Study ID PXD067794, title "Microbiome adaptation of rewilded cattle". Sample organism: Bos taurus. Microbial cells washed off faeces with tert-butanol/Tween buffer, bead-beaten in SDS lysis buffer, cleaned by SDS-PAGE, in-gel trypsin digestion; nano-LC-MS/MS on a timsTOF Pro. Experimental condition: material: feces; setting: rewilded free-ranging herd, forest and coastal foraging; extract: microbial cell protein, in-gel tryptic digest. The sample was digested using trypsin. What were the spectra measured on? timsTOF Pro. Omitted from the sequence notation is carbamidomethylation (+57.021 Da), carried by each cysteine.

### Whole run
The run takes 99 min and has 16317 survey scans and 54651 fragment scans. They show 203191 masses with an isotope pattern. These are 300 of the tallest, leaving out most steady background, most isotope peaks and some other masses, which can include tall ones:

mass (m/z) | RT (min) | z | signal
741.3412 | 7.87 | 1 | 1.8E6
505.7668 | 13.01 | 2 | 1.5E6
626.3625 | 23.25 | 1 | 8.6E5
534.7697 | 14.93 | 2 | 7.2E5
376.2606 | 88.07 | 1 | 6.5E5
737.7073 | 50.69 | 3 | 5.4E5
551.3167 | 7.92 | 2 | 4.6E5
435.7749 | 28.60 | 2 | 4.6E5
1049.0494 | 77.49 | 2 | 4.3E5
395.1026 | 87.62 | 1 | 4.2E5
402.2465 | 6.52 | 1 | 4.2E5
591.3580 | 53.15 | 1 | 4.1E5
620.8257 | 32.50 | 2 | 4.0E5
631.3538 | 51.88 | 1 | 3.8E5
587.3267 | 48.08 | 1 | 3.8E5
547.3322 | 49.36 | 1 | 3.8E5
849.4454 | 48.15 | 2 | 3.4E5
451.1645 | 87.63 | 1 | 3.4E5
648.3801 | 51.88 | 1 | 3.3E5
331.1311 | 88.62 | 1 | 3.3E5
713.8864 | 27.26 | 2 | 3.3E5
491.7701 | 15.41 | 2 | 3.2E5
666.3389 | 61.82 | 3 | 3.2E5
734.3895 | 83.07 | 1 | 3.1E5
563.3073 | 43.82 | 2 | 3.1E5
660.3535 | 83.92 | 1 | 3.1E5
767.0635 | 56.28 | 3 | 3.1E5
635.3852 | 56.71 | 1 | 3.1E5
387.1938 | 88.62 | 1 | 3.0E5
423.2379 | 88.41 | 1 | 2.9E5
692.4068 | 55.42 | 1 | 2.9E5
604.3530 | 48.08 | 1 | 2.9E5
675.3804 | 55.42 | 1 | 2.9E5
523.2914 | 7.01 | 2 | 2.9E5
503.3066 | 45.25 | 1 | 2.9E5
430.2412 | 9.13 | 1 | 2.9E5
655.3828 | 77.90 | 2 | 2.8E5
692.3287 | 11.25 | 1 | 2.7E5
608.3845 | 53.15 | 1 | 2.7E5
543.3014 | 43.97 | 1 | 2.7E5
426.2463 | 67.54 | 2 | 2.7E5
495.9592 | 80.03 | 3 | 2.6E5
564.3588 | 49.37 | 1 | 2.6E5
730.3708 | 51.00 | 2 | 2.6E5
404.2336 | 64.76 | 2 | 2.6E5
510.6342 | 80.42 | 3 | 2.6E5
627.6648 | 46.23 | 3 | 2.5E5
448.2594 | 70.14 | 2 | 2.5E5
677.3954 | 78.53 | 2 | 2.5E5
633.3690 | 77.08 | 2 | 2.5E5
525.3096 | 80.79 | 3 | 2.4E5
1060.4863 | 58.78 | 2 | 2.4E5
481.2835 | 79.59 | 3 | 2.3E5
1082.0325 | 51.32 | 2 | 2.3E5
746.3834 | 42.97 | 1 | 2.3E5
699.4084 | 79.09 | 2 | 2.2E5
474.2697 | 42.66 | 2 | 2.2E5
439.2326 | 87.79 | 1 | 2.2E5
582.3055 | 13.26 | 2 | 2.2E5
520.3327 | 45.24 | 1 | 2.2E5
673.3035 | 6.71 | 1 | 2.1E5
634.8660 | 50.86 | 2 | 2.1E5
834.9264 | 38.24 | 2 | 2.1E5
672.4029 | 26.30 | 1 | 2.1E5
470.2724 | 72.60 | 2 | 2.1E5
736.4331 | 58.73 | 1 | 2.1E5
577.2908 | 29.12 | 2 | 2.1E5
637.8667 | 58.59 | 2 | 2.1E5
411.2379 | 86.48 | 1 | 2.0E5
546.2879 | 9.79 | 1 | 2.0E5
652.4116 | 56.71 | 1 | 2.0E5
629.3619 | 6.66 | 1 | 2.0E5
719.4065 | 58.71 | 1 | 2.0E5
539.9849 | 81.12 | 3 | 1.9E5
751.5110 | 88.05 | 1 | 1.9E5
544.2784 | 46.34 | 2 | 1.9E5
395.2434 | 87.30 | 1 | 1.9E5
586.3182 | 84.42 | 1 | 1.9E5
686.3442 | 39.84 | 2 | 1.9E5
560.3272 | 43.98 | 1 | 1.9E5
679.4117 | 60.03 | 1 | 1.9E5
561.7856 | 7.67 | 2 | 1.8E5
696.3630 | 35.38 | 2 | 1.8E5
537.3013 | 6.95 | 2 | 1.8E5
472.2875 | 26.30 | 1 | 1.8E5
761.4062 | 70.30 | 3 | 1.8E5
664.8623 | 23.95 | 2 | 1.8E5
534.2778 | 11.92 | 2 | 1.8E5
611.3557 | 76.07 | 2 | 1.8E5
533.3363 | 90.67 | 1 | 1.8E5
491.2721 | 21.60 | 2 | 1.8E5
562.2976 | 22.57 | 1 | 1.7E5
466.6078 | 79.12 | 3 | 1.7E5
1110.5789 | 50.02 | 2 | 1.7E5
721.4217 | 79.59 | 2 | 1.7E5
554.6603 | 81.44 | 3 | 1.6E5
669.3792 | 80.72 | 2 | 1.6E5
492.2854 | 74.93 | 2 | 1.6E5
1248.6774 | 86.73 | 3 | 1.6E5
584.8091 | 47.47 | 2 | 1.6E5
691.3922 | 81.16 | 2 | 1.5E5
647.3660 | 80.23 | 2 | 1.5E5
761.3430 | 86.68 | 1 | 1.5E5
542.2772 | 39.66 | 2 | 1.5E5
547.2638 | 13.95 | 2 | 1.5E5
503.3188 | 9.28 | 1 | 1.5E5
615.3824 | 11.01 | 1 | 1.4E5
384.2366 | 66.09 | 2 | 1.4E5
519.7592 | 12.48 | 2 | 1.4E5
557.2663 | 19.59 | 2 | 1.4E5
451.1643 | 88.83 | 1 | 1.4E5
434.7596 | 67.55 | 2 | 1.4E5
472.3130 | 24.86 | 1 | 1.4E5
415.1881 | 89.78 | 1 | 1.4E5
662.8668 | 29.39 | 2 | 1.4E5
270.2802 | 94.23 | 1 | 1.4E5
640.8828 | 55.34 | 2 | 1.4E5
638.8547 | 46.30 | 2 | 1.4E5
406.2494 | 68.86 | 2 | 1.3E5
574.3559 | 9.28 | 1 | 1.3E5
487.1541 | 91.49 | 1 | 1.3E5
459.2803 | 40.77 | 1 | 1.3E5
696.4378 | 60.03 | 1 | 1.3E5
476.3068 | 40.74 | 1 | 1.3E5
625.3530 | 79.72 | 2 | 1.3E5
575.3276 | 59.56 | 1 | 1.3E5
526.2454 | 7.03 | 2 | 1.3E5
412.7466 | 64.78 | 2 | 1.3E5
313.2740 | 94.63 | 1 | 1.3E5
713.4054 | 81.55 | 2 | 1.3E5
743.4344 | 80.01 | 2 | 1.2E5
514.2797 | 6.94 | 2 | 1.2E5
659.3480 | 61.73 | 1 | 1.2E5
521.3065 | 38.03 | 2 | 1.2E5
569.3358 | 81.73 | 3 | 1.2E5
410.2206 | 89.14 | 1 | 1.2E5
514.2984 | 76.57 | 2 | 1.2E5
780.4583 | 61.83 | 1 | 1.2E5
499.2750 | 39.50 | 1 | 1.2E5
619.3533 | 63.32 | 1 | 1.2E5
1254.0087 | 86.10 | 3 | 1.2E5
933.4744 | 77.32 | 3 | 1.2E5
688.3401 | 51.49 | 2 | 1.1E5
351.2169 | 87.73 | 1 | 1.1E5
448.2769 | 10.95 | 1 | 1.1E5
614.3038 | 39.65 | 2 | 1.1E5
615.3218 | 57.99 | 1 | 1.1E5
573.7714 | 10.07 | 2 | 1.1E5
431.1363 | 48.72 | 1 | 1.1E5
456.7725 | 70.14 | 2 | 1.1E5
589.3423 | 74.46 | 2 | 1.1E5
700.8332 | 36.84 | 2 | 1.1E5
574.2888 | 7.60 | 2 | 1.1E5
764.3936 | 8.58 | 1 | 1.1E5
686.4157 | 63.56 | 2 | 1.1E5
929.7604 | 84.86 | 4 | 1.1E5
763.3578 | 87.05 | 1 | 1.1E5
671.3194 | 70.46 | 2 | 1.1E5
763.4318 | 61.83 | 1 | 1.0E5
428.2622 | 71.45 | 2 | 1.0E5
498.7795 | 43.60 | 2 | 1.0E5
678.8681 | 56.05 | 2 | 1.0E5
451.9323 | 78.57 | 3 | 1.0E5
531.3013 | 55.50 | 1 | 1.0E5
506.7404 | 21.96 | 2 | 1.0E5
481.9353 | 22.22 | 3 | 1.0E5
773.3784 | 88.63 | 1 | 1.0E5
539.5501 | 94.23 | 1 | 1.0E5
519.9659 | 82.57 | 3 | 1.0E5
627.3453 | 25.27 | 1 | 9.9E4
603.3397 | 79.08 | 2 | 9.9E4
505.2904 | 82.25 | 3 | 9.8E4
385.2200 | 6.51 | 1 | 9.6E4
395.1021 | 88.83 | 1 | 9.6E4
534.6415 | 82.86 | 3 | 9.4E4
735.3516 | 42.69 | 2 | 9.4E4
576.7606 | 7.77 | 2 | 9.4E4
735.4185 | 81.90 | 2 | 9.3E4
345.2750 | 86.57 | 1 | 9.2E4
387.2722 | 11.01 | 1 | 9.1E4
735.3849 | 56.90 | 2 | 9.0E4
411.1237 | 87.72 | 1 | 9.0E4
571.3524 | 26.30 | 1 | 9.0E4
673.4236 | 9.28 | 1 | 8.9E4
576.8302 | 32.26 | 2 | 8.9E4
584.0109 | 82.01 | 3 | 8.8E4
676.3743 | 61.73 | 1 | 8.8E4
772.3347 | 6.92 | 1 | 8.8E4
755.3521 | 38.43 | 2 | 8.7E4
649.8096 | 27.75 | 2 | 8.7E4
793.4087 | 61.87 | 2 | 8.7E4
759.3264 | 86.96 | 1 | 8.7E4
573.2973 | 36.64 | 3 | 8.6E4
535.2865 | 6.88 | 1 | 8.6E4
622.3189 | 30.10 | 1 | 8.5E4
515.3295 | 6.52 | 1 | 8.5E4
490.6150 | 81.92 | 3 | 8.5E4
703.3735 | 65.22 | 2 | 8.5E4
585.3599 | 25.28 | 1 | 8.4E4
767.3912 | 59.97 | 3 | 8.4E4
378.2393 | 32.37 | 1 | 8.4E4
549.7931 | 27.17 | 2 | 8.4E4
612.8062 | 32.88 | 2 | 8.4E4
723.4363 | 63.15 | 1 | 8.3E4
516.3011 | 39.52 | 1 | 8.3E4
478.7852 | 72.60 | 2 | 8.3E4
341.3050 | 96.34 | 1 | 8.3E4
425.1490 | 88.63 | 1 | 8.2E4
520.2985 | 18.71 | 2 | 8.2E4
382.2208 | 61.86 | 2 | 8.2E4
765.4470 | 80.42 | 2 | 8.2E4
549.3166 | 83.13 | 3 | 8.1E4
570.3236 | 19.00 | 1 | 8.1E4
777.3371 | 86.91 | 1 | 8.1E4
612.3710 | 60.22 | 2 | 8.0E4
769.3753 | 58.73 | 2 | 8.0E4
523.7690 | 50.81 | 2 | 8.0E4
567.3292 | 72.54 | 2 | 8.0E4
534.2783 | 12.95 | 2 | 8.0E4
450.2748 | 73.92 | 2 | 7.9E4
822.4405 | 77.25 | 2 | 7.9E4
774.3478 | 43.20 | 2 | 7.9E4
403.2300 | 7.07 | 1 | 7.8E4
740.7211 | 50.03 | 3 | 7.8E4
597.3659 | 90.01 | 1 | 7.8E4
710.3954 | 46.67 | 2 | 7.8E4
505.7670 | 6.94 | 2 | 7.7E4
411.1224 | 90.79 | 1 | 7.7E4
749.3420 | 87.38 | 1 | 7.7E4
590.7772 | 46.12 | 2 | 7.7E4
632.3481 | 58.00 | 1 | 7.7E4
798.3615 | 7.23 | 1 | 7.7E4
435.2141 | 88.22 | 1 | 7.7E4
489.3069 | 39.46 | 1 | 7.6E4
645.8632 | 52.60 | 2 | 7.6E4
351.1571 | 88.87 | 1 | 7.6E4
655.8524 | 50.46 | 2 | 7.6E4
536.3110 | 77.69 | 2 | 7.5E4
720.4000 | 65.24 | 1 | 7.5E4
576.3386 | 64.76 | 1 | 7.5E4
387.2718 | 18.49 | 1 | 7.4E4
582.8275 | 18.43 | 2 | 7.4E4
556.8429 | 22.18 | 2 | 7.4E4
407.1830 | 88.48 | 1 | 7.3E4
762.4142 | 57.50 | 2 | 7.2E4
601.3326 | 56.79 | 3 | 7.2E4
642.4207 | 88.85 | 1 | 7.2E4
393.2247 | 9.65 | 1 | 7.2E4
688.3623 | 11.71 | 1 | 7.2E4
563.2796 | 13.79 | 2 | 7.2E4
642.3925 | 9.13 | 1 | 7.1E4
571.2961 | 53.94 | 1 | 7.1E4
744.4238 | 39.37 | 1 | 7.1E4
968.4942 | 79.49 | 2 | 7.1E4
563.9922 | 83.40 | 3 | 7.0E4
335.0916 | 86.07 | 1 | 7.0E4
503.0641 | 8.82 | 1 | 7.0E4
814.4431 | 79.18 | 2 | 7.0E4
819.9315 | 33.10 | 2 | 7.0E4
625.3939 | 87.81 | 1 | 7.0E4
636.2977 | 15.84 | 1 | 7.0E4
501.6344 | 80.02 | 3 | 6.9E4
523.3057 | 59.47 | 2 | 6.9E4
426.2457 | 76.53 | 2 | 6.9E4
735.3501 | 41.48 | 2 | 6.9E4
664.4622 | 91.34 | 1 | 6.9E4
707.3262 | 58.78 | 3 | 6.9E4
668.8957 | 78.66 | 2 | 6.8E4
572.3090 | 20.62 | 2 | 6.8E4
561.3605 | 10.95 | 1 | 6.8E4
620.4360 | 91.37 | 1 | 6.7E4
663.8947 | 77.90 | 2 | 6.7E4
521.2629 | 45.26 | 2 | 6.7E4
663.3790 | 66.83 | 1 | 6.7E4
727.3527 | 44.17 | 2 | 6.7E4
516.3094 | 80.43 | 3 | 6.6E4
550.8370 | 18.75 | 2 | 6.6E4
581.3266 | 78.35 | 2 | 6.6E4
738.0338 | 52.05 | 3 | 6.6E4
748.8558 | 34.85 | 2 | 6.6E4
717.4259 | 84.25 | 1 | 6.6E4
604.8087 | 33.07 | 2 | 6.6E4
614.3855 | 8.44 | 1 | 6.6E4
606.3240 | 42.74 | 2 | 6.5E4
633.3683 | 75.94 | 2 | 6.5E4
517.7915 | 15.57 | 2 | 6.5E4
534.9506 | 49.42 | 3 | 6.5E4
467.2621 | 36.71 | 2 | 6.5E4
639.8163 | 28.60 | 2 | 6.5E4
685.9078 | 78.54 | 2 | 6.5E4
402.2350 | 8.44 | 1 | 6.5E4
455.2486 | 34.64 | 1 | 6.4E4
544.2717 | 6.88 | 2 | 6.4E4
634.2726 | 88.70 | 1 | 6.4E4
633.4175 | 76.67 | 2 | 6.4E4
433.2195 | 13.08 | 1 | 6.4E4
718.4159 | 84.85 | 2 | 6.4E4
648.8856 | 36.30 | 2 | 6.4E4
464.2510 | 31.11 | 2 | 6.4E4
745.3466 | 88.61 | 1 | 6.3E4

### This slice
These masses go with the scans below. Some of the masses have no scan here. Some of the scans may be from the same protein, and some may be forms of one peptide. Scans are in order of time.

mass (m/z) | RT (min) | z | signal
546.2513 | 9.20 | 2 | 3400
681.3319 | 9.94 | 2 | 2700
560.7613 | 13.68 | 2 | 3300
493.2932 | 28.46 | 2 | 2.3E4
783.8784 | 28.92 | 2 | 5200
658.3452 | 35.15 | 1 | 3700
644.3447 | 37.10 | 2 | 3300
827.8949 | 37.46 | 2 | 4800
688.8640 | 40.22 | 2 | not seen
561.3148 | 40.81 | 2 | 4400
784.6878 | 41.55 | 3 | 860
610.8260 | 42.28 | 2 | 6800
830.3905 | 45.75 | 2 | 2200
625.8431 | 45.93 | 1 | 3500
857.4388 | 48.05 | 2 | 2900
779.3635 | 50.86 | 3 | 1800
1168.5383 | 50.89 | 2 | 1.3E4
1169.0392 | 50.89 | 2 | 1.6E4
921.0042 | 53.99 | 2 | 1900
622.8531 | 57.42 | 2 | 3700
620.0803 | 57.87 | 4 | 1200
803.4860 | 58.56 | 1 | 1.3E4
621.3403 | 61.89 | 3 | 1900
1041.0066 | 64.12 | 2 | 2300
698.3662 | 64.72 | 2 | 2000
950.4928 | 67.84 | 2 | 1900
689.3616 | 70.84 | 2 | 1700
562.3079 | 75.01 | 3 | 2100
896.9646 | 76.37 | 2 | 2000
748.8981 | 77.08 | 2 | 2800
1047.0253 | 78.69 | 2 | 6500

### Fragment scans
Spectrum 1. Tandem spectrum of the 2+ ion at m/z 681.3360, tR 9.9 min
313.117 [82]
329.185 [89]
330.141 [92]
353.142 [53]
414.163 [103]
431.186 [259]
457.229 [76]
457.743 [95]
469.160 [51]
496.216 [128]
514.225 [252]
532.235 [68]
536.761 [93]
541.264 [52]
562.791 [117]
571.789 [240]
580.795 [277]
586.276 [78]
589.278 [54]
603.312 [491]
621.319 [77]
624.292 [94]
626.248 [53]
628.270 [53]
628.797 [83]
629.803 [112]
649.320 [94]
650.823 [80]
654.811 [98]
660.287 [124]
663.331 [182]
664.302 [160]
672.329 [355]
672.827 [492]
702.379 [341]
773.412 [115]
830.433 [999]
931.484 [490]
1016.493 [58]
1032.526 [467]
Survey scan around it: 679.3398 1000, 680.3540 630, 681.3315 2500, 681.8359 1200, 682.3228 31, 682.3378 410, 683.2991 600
Annotation: y5 at 603.31, y6 +V at 702.38, y7 +A at 773.41, y8 +G at 830.43, y9 +T at 931.48, y10 +T at 1032.53, y11++ +Q at 580.80, b3 +SNQ at 330.14, b4 +T at 431.19, b5 +T at 532.24, b7 +GA at 660.29, y5-NH3 at 586.28, y11-H2O++ at 571.79, b3-NH3 at 313.12, b4-NH3 at 414.16, b5-H2O at 514.23, prec-H2O++ at 672.33, prec-NH3++ at 672.83
Candidate: SNQTTGAVQDNVK
Confidence: almost certain, 99%
Alternative assignments: none
Source protein: Aquaporin-1 (AQP1, P47865)

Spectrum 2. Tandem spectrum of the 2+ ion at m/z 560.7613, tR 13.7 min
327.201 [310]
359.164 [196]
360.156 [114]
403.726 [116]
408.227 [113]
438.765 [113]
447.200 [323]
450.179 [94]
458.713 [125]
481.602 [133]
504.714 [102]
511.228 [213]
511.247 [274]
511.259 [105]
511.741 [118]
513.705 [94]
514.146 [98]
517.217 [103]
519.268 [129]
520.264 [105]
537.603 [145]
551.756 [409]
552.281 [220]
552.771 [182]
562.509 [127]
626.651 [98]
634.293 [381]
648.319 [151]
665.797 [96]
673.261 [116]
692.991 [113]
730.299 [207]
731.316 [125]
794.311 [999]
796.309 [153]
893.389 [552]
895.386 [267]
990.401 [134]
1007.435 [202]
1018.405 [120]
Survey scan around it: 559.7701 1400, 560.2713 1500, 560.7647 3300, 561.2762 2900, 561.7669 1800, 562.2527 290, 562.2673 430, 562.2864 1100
Annotation: y5 at 634.29, y6 +C at 794.31, y7 +V at 893.39, y7++ at 447.20, b3 +NLV at 327.20, b6 +CED at 731.32, prec-H2O++ at 551.76
Candidate: NLVCEDGWK
Confidence: less likely, 35%
Alternative assignments: none of these (more likely than not, 65%)
Source protein: Solute carrier family 22 member 31 (SLC22A31, F6RTS6), if the peptide is right

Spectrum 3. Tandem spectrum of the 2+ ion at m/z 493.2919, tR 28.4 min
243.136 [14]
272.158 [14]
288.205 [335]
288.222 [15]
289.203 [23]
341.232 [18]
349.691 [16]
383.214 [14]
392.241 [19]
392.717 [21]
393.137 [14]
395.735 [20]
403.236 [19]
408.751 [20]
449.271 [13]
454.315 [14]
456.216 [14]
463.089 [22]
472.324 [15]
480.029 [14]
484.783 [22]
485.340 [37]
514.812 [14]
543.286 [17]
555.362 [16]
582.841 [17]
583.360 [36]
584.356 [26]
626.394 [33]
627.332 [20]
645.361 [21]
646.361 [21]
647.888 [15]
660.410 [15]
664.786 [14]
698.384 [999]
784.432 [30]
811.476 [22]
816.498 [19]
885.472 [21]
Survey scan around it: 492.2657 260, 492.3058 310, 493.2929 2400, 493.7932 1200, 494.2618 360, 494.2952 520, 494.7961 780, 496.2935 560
Annotation: y2 +LR at 288.21, y3 +D at 403.24, y5 +LE at 645.36, b3 +RLA at 341.23, b4 +L at 454.32, b5 +E at 583.36, b6 +D at 698.38, b6++ at 349.69, b7 +L at 811.48, a5 at 555.36, prec-NH3++ at 484.78, internal LE at 243.14
Candidate: RLALEDLR
Confidence: highly likely, 95%
Alternative assignments: none
Source protein: Family with sequence similarity 184 member A (FAM184A, E1BA11)

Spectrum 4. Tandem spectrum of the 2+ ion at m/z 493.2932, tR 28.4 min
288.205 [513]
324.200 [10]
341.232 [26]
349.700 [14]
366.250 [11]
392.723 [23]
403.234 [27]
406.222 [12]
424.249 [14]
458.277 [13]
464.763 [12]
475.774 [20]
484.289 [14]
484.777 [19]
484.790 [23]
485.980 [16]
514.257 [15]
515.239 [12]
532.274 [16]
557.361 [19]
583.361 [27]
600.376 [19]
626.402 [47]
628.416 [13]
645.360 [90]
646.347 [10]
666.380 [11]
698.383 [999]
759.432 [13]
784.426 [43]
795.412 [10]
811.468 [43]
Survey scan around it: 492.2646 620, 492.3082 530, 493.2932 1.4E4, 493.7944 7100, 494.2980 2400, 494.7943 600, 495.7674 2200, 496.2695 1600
The same precursor as scan 3 and at about the same time. Recurring here: that scan's b3, b5, b6, b6++, b7, y2, y3 and y5.
Annotation: y2 +LR at 288.21, y3 +D at 403.23, y4 +E at 532.27, y5 +L at 645.36, b3 +RLA at 341.23, b5 +LE at 583.36, b6 +D at 698.38, b6++ at 349.70, b7 +L at 811.47, y4-H2O at 514.26, b3-NH3 at 324.20, prec-H2O++ at 484.29, prec-NH3++ at 484.78
Candidate: RLALEDLR
Confidence: almost certain, 99%
Alternative assignments: none
Source protein: Family with sequence similarity 184 member A (FAM184A, E1BA11)

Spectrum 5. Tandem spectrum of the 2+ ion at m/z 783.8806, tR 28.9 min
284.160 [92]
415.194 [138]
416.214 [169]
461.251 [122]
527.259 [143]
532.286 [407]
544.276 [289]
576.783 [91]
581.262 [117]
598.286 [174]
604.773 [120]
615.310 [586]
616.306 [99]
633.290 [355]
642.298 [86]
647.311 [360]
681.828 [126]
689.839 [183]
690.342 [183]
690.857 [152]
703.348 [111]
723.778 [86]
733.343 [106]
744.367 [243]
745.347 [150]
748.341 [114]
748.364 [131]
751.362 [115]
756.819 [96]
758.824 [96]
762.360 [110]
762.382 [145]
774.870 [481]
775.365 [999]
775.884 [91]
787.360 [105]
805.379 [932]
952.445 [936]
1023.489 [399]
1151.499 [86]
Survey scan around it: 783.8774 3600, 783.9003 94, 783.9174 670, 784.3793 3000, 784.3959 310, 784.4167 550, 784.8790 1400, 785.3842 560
Annotation: no ion series assigned
Candidate: no reliable match

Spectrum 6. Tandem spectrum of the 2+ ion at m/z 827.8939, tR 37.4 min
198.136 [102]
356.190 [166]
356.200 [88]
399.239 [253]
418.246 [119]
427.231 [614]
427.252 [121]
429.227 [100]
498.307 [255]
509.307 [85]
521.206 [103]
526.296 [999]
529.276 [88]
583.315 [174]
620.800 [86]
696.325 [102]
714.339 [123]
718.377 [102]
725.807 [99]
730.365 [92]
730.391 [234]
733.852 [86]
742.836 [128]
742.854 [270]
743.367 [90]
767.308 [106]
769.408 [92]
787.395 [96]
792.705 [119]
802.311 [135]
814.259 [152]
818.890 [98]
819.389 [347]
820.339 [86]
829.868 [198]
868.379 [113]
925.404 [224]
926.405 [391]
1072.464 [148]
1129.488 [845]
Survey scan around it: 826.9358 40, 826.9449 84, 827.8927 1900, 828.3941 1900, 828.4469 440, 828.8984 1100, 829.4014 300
Annotation: y4 at 418.25, y6 +YD at 696.33, y8 +GD at 868.38, y9 +G at 925.40, y10 +F at 1072.46, y11 +G at 1129.49, y15++ at 714.34, y16++ +G at 742.84, b5 at 356.19, b6 +A at 427.23, b7 +V at 526.30, b8 +G at 583.32, b9 +F at 730.39, b10 +G at 787.40, b10-H2O at 769.41, prec-H2O++ at 818.89, prec-NH3++ at 819.39
Candidate: VAGAGAVGFGGDYDGVSR
Confidence: almost certain, 99%
Alternative assignments: none
Source protein: Dipeptidase 1 (DPEP1, Q3SZM7)

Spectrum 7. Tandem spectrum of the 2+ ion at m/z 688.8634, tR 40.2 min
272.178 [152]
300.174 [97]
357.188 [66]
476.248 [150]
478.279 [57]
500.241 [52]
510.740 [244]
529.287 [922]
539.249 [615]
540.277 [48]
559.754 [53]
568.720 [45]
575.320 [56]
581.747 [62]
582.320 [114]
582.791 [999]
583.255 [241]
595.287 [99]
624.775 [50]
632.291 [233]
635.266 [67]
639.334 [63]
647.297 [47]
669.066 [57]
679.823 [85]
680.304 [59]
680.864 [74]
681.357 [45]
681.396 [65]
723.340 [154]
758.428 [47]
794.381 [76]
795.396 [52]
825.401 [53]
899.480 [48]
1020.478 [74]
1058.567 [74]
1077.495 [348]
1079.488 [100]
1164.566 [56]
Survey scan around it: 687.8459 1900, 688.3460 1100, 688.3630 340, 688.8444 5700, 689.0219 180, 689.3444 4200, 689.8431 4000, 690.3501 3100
Annotation: y4 at 583.26, y10 at 1164.57, y10++ at 582.79, y11++ +L at 639.33
Candidate: VLPSNIAVP[+15.9949]YCK
Confidence: less likely, 30%
Alternative assignments: none of these (more likely than not, 70%)
Source protein: Indoleamine 2,3-dioxygenase 1 (IDO1, F1N7C5), if the peptide is right

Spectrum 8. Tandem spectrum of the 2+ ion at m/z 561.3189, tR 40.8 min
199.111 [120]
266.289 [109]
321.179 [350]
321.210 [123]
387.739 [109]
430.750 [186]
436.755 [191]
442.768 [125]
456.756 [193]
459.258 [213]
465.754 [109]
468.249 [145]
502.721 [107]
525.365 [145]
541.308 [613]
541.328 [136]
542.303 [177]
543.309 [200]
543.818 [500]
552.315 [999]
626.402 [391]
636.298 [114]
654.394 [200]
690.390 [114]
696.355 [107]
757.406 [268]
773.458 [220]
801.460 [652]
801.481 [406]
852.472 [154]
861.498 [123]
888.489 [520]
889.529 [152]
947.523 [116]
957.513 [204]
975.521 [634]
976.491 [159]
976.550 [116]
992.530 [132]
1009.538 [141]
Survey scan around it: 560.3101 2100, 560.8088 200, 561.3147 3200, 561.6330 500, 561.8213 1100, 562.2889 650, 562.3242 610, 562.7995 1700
Annotation: y3 +SSK at 321.18, y4 +F at 468.25, y6 +DL at 696.36, y7 +R at 852.47, b5 at 541.31, b6 +L at 654.39, b7 +F at 801.46, b8 +S at 888.49, b9 +S at 975.52, b9-H2O at 957.51, a6 at 626.40, a9 at 947.52, prec-H2O++ at 552.32
Candidate: LGVRDLFSSK
Confidence: almost certain, 99%
Alternative assignments: none
Source protein: Leukocyte elastase inhibitor (SERPINB1, Q1JPB0)

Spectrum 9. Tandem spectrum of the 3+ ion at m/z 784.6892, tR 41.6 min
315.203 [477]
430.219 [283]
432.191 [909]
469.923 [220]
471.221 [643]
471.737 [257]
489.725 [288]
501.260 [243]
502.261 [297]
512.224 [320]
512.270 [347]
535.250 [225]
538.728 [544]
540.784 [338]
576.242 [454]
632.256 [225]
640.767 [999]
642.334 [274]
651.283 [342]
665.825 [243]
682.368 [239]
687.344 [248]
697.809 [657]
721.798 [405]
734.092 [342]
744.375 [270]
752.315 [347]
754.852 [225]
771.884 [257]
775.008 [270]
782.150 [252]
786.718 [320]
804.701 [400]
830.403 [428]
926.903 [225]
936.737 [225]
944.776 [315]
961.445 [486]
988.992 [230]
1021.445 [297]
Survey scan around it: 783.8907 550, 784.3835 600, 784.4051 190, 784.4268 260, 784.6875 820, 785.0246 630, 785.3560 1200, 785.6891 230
Annotation: no ion series assigned
Candidate: unassigned

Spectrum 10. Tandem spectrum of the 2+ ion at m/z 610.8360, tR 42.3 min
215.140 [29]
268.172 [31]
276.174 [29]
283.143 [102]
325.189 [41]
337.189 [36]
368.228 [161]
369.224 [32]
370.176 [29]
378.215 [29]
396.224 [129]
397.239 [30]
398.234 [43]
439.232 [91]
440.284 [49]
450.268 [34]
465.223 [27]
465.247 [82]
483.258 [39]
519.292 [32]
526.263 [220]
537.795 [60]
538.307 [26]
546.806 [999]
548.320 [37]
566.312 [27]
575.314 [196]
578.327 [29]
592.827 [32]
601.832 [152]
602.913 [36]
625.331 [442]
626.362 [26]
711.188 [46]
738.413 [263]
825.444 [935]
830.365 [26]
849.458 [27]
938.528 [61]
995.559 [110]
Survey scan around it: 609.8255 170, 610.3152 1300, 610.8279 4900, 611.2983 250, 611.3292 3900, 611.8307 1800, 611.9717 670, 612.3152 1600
Annotation: y3 +YTR at 439.23, y4 +S at 526.26, y5 +V at 625.33, y6 +I at 738.41, y7 +S at 825.44, y8 +L at 938.53, y9 +G at 995.56, y10++ +P at 546.81, y11++ +G at 575.31, b4 at 283.14, b5 +L at 396.22, b6 +S at 483.26, y10-H2O++ at 537.80, y11-H2O++ at 566.31, b5-H2O at 378.22, b6-H2O at 465.25, b7-H2O at 578.33, a5 at 368.23, prec-H2O++ at 601.83, internal GPGL at 325.19
Candidate: AGPGLSIVSYTR
Confidence: almost certain, 99%
Alternative assignments: none
Source protein: CD177 molecule (CD177, E1BF48)

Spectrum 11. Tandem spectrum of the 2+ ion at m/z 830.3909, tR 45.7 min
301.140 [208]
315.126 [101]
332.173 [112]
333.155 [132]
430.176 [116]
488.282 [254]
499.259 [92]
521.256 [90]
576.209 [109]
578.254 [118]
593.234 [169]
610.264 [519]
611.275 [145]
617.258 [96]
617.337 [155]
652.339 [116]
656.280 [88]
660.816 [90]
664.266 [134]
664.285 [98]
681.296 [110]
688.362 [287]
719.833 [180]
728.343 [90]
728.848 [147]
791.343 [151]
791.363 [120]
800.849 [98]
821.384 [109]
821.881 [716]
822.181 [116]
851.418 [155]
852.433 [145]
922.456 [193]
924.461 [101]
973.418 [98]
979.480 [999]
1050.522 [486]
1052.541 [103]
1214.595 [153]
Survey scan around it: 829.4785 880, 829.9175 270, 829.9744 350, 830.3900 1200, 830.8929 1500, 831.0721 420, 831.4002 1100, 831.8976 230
Annotation: y4 at 488.28, y6 +AE at 688.36, y7 +Y at 851.42, y8 +A at 922.46, y9 +G at 979.48, y10 +A at 1050.52, y13++ +QNY at 728.34, b3 +FGQ at 333.16, b5 +NY at 610.26, b6 +A at 681.30, y13-NH3++ at 719.83, b4-NH3 at 430.18, b5-NH3 at 593.23, b6-NH3 at 664.27, b8-H2O at 791.34, prec-H2O++ at 821.38, prec-NH3++ at 821.88, y13++ iso1 at 728.85
Candidate: FGQNYAGAYAEALER
Confidence: almost certain, 99%
Alternative assignments: none
Source protein: Dual oxidase maturation factor 2 (DUOXA2, A0AAA9TX66)

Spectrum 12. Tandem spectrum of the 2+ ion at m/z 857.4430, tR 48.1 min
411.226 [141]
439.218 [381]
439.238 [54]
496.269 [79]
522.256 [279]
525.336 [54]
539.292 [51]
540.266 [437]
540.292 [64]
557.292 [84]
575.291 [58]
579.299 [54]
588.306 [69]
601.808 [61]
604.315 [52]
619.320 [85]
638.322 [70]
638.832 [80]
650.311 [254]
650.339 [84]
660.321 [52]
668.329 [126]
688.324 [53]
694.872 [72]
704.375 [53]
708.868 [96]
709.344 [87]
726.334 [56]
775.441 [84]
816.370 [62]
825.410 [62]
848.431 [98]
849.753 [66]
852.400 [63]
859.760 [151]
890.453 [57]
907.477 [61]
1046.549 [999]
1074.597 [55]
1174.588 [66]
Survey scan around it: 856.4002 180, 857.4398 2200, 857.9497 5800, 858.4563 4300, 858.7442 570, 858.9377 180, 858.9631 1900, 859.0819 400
Annotation: y8 at 775.44, y11 +PSS at 1046.55, y12 +Q at 1174.59, y13++ +T at 638.32, y14++ +L at 694.87, b4 at 439.22, b5 +T at 540.27, b6 +Q at 668.33, b8 +PS at 852.40, y12-NH3++ at 579.30, b5-H2O at 522.26, b6-H2O at 650.31, a4 at 411.23, prec-H2O++ at 848.43
Candidate: [-17.0265]-QDVLTQPSSVSGSLGQK
Confidence: highly likely, 90%
Alternative assignments: none
Source protein: Ig-like domain-containing protein (A0ABI0P321)

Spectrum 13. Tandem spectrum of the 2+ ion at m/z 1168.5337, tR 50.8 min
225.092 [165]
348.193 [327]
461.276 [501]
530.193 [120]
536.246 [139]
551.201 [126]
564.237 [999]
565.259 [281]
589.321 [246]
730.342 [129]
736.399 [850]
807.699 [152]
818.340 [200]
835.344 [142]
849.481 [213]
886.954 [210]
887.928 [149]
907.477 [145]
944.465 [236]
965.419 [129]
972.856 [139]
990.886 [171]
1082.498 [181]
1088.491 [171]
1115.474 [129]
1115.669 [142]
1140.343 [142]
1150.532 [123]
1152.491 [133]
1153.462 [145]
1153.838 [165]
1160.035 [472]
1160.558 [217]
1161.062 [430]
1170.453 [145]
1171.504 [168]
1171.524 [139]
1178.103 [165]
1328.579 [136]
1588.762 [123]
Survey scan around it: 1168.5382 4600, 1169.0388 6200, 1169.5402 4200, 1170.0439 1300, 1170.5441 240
Annotation: y3 +NSK at 348.19, y4 +I at 461.28, y5 +Q at 589.32, y6 +F at 736.40, y7 +I at 849.48, y14 at 1588.76, y19++ at 1082.50, b5 at 564.24, b8 +PSS at 835.34, b11 +EST at 1152.49, b8-NH3 at 818.34, a5 at 536.25, prec-NH3++ at 1160.04
Candidate: ATNYNPSSESTDYGIFQINSK
Confidence: almost certain, 99%
Alternative assignments: none
Source protein: Lysozyme C-2 (LYZ2, Q06283) (or a close relative)

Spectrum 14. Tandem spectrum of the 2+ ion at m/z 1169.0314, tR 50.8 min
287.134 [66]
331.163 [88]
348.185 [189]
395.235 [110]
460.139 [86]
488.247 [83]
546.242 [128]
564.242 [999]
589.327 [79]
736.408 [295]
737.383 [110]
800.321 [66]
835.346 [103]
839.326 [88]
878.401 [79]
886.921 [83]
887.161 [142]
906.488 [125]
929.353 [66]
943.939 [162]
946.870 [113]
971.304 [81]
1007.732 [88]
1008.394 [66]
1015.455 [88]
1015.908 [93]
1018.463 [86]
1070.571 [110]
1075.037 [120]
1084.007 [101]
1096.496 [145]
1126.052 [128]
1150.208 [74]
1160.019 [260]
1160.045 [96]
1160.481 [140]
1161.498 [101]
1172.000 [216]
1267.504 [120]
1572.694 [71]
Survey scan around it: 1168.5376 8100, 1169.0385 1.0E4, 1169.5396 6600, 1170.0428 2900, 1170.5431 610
Annotation: y3 +NSK at 348.19, y5 +QI at 589.33, y6 +F at 736.41, y8 +GI at 906.49, y16++ at 886.92, y17++ +N at 943.94, b3 +ATN at 287.13, b5 +YN at 564.24, b8 +PSS at 835.35, b12 at 1267.50, y3-NH3 at 331.16, y16-NH3++ at 878.40, prec-NH3++ at 1160.02
Candidate: ATNYNPSSESTDYGIFQINSK via the M+1 peak
Confidence: about even, 50%
Alternative assignments: none of these (about even, 50%)
Source protein: Lysozyme C-2 (LYZ2, Q06283) (or a close relative), if the peptide is right

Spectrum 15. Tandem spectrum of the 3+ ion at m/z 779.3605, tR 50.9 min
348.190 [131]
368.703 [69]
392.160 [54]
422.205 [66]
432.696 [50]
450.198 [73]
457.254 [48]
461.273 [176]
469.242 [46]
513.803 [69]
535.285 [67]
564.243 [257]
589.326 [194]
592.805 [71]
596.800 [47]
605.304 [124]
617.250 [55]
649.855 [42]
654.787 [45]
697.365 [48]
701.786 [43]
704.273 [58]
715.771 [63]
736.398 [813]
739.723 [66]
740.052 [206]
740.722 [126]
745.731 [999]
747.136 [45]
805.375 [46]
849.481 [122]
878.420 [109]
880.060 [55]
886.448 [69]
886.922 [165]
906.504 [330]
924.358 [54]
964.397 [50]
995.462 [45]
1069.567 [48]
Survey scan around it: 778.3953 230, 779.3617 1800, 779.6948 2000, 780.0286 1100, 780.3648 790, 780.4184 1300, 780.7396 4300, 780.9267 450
The same neutral mass as scan 13, at another charge and at about the same time. Shared peaks include that scan's b5, y3, y4, y5, y6 and y7.
Annotation: y3 +NSK at 348.19, y4 +I at 461.27, y5 +Q at 589.33, y6 +F at 736.40, y6++ at 368.70, y7 +I at 849.48, y8 +G at 906.50, y9 +Y at 1069.57, y9++ at 535.29, y10++ +D at 592.81, y16++ at 886.92, b4 at 450.20, b5 +N at 564.24, b9 at 964.40, y16-NH3++ at 878.42, a4 at 422.21
Candidate: ATNYNPSSESTDYGIFQINSK
Confidence: almost certain, 99%
Alternative assignments: none
Source protein: Lysozyme C-2 (LYZ2, Q06283) (or a close relative)

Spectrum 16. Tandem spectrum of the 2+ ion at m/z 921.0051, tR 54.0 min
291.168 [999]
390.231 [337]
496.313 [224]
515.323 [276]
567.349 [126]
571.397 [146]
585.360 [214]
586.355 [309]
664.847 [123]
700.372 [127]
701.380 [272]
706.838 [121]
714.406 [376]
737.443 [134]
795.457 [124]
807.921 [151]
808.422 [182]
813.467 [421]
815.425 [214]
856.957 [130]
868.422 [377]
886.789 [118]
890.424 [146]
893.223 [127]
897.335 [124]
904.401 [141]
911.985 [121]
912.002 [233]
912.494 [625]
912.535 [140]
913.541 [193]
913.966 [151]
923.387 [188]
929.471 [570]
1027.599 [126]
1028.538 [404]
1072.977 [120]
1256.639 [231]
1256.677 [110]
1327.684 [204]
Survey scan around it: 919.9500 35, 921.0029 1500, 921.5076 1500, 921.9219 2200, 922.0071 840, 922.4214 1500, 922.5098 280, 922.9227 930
Annotation: y3 +GSK at 291.17, y4 +V at 390.23, y6 +PV at 586.36, y7 +D at 701.38, y8 +N at 815.43, y9 +N at 929.47, y10 +V at 1028.54, y12 +EV at 1256.64, y13 +A at 1327.68, y16++ +TSV at 807.92, b6 at 585.36, b7 +E at 714.41, b8 +V at 813.47, b9 +V at 912.54, b5-H2O at 496.31, b6-H2O at 567.35, b8-H2O at 795.46, prec-H2O++ at 912.00, prec-NH3++ at 912.49, y16++ iso1 at 808.42
Candidate: LITSVAEVVNNDPVVGSK
Confidence: almost certain, 99%
Alternative assignments: none
Source protein: Glycogen phosphorylase, liver form (PYGL, Q0VCM4)

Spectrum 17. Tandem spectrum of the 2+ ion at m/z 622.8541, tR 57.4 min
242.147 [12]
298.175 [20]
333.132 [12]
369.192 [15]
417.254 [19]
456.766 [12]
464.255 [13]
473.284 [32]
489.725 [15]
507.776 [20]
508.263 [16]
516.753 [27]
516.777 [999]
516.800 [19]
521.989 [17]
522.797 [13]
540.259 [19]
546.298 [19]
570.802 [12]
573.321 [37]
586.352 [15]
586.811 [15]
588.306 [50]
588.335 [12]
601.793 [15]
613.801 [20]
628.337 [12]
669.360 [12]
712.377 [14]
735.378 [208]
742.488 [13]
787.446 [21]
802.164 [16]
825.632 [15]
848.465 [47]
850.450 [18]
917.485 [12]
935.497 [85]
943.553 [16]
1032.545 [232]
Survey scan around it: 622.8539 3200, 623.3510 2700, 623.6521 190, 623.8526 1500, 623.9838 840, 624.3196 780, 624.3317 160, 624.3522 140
Annotation: y4 at 473.28, y5 +D at 588.31, y6 +F at 735.38, y7 +I at 848.47, y8 +S at 935.50, y9 +P at 1032.55, y9++ at 516.78, y10++ +I at 573.32, y8-H2O at 917.49, y9-H2O++ at 507.78, y9-NH3++ at 508.26, internal IPS at 298.18
Candidate: VIPSIFDAVQR
Confidence: almost certain, 99%
Alternative assignments: none
Source protein: Indoleamine 2,3-dioxygenase 1 (IDO1, F1N7C5)

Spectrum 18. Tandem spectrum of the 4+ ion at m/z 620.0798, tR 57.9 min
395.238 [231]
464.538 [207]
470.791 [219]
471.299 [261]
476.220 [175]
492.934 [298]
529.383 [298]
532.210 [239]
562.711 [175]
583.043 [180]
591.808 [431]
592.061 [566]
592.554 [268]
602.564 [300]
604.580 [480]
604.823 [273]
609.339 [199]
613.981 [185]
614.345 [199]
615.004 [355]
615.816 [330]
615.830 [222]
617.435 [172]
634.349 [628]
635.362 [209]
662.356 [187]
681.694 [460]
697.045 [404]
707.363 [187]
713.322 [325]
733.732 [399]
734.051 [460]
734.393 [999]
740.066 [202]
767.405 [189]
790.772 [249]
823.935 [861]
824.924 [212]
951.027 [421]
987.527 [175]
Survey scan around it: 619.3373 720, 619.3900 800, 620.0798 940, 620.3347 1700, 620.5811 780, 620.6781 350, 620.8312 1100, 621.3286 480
Annotation: y4 at 529.38, y7++ +PWQ at 470.79, y12+++ at 492.93, y16++ at 951.03, y16+++ at 634.35, y18+++ +ST at 697.05, y20++++ +M[+15.9949]Q at 591.81, b4 at 476.22, prec-NH3++++ at 615.82, y20++++ iso1 at 592.06
Candidate: LM[+15.9949]QSTPVIDGHNDLPWQLLKR
Confidence: highly likely, 90%
Alternative assignments: none
Source protein: Dipeptidase 1 (DPEP1, Q3SZM7)

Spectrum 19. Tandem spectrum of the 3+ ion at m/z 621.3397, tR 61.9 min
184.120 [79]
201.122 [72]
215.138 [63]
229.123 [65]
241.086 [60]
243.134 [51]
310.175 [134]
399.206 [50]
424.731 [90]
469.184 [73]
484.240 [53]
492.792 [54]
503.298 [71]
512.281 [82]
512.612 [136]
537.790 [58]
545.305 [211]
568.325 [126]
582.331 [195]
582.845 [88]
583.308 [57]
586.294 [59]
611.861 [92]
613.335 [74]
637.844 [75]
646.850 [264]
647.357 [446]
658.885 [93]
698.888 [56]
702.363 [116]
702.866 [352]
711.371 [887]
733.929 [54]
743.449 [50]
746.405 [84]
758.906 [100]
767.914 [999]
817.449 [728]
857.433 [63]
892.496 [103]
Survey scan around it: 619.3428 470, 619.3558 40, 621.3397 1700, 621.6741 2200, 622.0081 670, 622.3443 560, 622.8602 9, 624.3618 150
Annotation: y7 at 892.50, y8++ +I at 503.30, y10++ +GT at 582.33, y11++ +E at 646.85, y12++ +E at 711.37, y13++ +L at 767.91, y13+++ at 512.28, y14++ +V at 817.45, y9-NH3++ at 545.31, y11-H2O++ at 637.84, y12-H2O++ at 702.36, y12-NH3++ at 702.87, y13-H2O++ at 758.91, b3-H2O at 310.18, a2 at 201.12, internal TI at 215.14, internal LE at 243.13, y13+++ iso1 at 512.61
Candidate: EVVLEEGTIAFKNWVK
Confidence: highly likely, 90%
Alternative assignments: none
Source protein: Platelet glycoprotein 4 (CD36, P26201)

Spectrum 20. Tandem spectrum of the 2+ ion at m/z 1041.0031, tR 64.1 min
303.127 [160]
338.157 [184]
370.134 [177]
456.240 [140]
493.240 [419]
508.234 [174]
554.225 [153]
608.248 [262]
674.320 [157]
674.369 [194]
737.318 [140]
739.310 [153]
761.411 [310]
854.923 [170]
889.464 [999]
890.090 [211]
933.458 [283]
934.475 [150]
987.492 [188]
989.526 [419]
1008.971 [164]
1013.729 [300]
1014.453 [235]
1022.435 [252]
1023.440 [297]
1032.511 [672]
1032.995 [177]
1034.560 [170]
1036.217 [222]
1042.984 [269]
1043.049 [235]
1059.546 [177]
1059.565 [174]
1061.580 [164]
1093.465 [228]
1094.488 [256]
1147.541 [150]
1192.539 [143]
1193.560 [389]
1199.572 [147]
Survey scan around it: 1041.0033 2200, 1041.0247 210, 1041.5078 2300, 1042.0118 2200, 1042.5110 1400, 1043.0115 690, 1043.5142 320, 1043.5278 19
Annotation: no ion series assigned
Candidate: unidentified

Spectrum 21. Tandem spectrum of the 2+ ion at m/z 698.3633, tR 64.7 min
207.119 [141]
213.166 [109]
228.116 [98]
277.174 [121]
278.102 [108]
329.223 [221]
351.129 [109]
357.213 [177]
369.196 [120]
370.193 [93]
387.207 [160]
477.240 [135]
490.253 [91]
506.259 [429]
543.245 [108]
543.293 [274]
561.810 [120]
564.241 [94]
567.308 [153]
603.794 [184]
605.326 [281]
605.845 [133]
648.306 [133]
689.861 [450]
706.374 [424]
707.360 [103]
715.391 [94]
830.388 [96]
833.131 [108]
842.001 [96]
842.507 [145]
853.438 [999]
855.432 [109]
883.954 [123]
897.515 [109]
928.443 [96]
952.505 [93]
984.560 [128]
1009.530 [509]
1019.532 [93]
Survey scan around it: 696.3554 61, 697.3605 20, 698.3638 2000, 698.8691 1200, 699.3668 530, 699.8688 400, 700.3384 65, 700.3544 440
Annotation: y4 at 506.26, y5 +V at 605.33, y6 +T at 706.37, y7 +F at 853.44, y8 +V at 952.51, y9 +G at 1009.53, y10++ +I at 561.81, b3 +WSI at 387.21, b5 +GV at 543.29, b3-H2O at 369.20, prec-NH3++ at 689.86, internal SIGV at 357.21
Candidate: WSIGVFTVTETR
Confidence: almost certain, 99%
Alternative assignments: none
Source protein: CD177 molecule (CD177, E1BF48)

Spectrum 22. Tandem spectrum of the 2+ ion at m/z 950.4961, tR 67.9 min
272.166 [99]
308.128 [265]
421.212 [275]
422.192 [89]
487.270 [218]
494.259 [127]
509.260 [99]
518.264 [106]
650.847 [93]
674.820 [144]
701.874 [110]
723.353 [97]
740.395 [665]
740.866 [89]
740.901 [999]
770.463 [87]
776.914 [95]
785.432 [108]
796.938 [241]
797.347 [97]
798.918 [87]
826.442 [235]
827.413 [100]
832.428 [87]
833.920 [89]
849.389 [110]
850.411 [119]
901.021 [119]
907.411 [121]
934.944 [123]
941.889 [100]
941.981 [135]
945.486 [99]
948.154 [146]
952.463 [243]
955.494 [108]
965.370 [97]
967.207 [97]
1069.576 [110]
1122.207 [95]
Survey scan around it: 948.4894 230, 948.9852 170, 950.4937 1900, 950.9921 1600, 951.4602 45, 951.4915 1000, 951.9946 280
Annotation: y5 at 487.27, y8 +PLE at 826.44, y9 +E at 955.49, y14++ at 740.40, y15++ +I at 796.94, b3 +SGY at 308.13, b4 +I at 421.21, b5 +P at 518.26, b8 +SNI at 832.43, b9 +L at 945.49, prec-NH3++ at 941.98, y14++ iso1 at 740.90
Candidate: SGYIPSNILEPLESGAPR
Confidence: highly likely, 90%
Alternative assignments: none
Source protein: Epidermal growth factor receptor kinase substrate 8-like protein 3 (EPS8L3, F1N4S3)

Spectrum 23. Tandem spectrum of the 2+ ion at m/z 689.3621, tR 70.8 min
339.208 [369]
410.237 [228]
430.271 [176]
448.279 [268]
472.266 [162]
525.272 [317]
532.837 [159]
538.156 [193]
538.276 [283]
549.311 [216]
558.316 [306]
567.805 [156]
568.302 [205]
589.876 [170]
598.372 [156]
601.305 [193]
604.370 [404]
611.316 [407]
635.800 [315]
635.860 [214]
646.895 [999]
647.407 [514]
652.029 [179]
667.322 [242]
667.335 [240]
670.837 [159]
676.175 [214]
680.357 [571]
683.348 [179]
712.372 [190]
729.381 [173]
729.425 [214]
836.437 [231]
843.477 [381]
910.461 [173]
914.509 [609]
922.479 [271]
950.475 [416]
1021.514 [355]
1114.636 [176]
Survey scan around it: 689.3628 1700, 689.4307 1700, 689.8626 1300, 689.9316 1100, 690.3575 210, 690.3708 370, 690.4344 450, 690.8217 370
Annotation: y6 at 836.44, y7 +N at 950.48, y8 +A at 1021.51, y9++ +L at 567.81, y10++ +S at 611.32, b4-H2O at 339.21, b5-H2O at 410.24, b6-NH3 at 525.27, prec-H2O++ at 680.36, y9++ iso1 at 568.30
Candidate: GVSLANW[+15.9949]LCLTK
Confidence: less likely, 30%
Alternative assignments: none of these (more likely than not, 70%)
Source protein: Lysozyme C-2 (LYZ2, Q06283) (or a close relative), if the peptide is right

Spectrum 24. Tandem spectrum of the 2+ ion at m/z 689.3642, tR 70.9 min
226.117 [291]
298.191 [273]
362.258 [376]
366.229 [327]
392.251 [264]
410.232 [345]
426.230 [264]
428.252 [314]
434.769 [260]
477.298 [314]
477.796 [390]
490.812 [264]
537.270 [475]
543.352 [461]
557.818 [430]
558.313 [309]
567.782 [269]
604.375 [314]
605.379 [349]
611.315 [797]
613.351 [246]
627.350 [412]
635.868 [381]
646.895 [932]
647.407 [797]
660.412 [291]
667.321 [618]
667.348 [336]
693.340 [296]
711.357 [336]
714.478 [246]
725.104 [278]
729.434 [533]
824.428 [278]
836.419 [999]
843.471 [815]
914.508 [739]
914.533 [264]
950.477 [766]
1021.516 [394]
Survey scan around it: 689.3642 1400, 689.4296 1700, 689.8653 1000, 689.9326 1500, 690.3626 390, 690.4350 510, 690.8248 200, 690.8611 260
Annotation: no ion series assigned
Candidate: none found

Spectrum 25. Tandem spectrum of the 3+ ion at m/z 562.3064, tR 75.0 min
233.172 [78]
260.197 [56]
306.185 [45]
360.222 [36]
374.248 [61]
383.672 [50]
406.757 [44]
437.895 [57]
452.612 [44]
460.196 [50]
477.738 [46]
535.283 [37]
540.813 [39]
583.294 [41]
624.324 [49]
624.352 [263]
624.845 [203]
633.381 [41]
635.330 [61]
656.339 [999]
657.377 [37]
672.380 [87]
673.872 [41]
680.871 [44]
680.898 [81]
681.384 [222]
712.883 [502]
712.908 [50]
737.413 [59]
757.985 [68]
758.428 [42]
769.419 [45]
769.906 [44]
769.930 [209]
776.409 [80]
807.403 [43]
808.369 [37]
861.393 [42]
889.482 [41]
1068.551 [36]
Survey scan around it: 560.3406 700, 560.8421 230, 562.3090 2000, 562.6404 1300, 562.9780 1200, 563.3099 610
Annotation: y2 +LK at 260.20, y6 at 807.40, y7++ +F at 477.74, y10++ +PFI at 656.34, y10+++ at 437.90, y11++ +L at 712.88, y12++ +L at 769.42, b12++ at 769.91, internal PFIFRD at 776.41
Candidate: FLLPFIFRDM[+15.9949]ELK
Confidence: almost certain, 99%
Alternative assignments: none
Source protein: Anion exchange protein (SLC4A1, Q9XSW5)

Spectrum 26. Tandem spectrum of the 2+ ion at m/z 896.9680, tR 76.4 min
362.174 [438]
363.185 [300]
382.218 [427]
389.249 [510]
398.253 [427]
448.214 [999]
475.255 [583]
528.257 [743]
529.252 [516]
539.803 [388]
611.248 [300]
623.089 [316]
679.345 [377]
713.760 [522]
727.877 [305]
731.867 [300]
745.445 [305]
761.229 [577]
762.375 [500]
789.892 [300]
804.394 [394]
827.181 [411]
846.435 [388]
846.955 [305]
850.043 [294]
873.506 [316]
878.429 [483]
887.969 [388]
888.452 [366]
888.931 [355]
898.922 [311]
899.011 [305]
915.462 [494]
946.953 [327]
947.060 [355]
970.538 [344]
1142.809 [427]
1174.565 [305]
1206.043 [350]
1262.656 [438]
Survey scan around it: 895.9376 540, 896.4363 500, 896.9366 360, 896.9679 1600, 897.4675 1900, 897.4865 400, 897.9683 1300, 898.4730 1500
Annotation: y3 +ITR at 389.25, y8 at 970.54, y15++ at 846.44, b3 +TPY at 362.17, b4 +L at 475.26, b6 +GF at 679.35, prec-H2O++ at 887.97, prec-NH3++ at 888.45
Candidate: TPYLGFGSAFTYVITR
Confidence: highly likely, 90%
Alternative assignments: none
Source protein: Solute carrier family 15 member 1 (SLC15A1, A0AAA9SXZ3)

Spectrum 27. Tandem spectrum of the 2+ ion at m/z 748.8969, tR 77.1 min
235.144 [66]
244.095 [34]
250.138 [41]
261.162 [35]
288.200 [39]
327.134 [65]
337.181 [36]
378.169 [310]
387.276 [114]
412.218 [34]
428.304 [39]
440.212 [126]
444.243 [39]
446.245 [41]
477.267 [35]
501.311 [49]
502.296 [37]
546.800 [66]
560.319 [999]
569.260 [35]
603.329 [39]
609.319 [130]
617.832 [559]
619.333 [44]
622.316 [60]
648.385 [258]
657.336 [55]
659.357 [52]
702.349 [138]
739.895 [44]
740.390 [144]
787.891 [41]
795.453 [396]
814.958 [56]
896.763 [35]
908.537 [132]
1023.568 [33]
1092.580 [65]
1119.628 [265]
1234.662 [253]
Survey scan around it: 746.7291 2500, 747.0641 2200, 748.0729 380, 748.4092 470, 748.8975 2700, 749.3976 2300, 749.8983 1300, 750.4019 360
Annotation: y2 +LR at 288.20, y3 +V at 387.28, y4 +N at 501.31, y5 +F at 648.39, y6 +F at 795.45, y7 +L at 908.54, y9 +PN at 1119.63, y9++ at 560.32, y10 +D at 1234.66, y10++ at 617.83, b3 +YVD at 378.17, b6 +PNL at 702.35, y10-NH3++ at 609.32, a2 at 235.14, prec-H2O++ at 739.90, prec-NH3++ at 740.39, internal LF at 261.16, internal DPNL at 440.21
Candidate: YVDPNLFFNVLR
Confidence: almost certain, 99%
Alternative assignments: none
Source protein: Indoleamine 2,3-dioxygenase 1 (IDO1, F1N7C5)

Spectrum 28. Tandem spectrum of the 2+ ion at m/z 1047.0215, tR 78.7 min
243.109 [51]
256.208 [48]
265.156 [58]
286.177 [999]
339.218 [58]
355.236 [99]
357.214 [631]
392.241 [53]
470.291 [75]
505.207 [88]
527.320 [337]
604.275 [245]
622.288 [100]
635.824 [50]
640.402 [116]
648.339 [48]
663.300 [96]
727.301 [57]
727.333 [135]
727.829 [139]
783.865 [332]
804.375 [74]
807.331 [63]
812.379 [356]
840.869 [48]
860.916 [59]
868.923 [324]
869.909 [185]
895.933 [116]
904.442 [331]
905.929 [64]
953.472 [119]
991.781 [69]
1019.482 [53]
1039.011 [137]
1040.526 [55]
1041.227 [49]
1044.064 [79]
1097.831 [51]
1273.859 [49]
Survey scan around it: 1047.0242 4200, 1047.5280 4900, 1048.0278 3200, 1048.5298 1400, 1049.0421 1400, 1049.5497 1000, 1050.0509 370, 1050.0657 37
Annotation: y3 +PVA at 286.18, y4 +A at 357.21, y6 +GL at 527.32, y7 +I at 640.40, b5 at 622.29, b11++ at 663.30, b12++ +Q at 727.33, b13++ +I at 783.87, b14++ +G at 812.38, b15++ +L at 868.92, b16++ +A at 904.44, b4-H2O at 505.21, b5-H2O at 604.28, b16-NH3++ at 895.93, internal NQ at 243.11, internal IGLA at 355.24, b12++ iso1 at 727.83
Candidate: [-17.0265]-QYFTVFDRGNNQIGLAPVA
Confidence: highly likely, 90%
Alternative assignments: none
Source protein: Pepsin A (PGA, P00792)

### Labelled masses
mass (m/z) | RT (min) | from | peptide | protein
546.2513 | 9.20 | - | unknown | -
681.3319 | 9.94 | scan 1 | SNQTTGAVQDNVK | AQP1
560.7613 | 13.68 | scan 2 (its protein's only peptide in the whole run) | NLVCEDGWK (only a guess) | SLC22A31, if the peptide is right (rests on one peptide)
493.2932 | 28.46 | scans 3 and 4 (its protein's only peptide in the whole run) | RLALEDLR | FAM184A (rests on one peptide)
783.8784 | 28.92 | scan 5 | unknown | -
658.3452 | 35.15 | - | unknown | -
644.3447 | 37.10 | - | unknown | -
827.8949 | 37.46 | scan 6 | VAGAGAVGFGGDYDGVSR | DPEP1
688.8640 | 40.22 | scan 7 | VLPSNIAVP[+15.9949]YCK (only a guess) | IDO1, if the peptide is right
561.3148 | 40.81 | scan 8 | LGVRDLFSSK | SERPINB1
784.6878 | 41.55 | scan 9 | unknown | -
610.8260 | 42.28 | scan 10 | AGPGLSIVSYTR | CD177
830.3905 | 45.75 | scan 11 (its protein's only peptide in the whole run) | FGQNYAGAYAEALER | DUOXA2 (rests on one peptide)
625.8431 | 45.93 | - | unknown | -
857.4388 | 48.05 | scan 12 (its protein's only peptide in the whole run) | [-17.0265]-QDVLTQPSSVSGSLGQK | Ig-like domain-containing protein (A0ABI0P321) (rests on one peptide)
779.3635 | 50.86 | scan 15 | ATNYNPSSESTDYGIFQINSK | LYZ2 (or a close relative)
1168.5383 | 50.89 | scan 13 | ATNYNPSSESTDYGIFQINSK | LYZ2 (or a close relative)
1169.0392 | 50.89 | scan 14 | ATNYNPSSESTDYGIFQINSK via the M+1 peak (only a guess) | LYZ2 (or a close relative), if the peptide is right
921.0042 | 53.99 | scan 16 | LITSVAEVVNNDPVVGSK | PYGL
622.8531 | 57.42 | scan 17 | VIPSIFDAVQR | IDO1
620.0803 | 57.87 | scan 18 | LM[+15.9949]QSTPVIDGHNDLPWQLLKR | DPEP1
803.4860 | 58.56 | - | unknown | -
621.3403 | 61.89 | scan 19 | EVVLEEGTIAFKNWVK | CD36
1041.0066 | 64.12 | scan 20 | unknown | -
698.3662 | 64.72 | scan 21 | WSIGVFTVTETR | CD177
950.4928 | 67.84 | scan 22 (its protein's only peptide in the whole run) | SGYIPSNILEPLESGAPR | EPS8L3 (rests on one peptide)
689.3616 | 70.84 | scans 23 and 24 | GVSLANW[+15.9949]LCLTK (only a guess) | LYZ2 (or a close relative), if the peptide is right
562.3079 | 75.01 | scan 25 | FLLPFIFRDM[+15.9949]ELK | SLC4A1
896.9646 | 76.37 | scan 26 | TPYLGFGSAFTYVITR | SLC15A1
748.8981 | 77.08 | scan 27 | YVDPNLFFNVLR | IDO1
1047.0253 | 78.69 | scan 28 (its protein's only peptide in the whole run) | [-17.0265]-QYFTVFDRGNNQIGLAPVA | PGA (rests on one peptide)

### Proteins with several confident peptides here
- Scans 6 and 18: 2 peptides of Dipeptidase 1 (DPEP1, Q3SZM7). These scans cover residues 26-46 and 293-310 of its 410 residues.
- Scans 10 and 21: 2 peptides of CD177 molecule (CD177, E1BF48). These scans cover residues 91-102 and 383-394 of its 440 residues.
- Scans 17 and 27: 2 peptides of Indoleamine 2,3-dioxygenase 1 (IDO1, F1N7C5). These scans cover residues 232-242 and 272-283 of its 454 residues. Scan 7 may belong here too.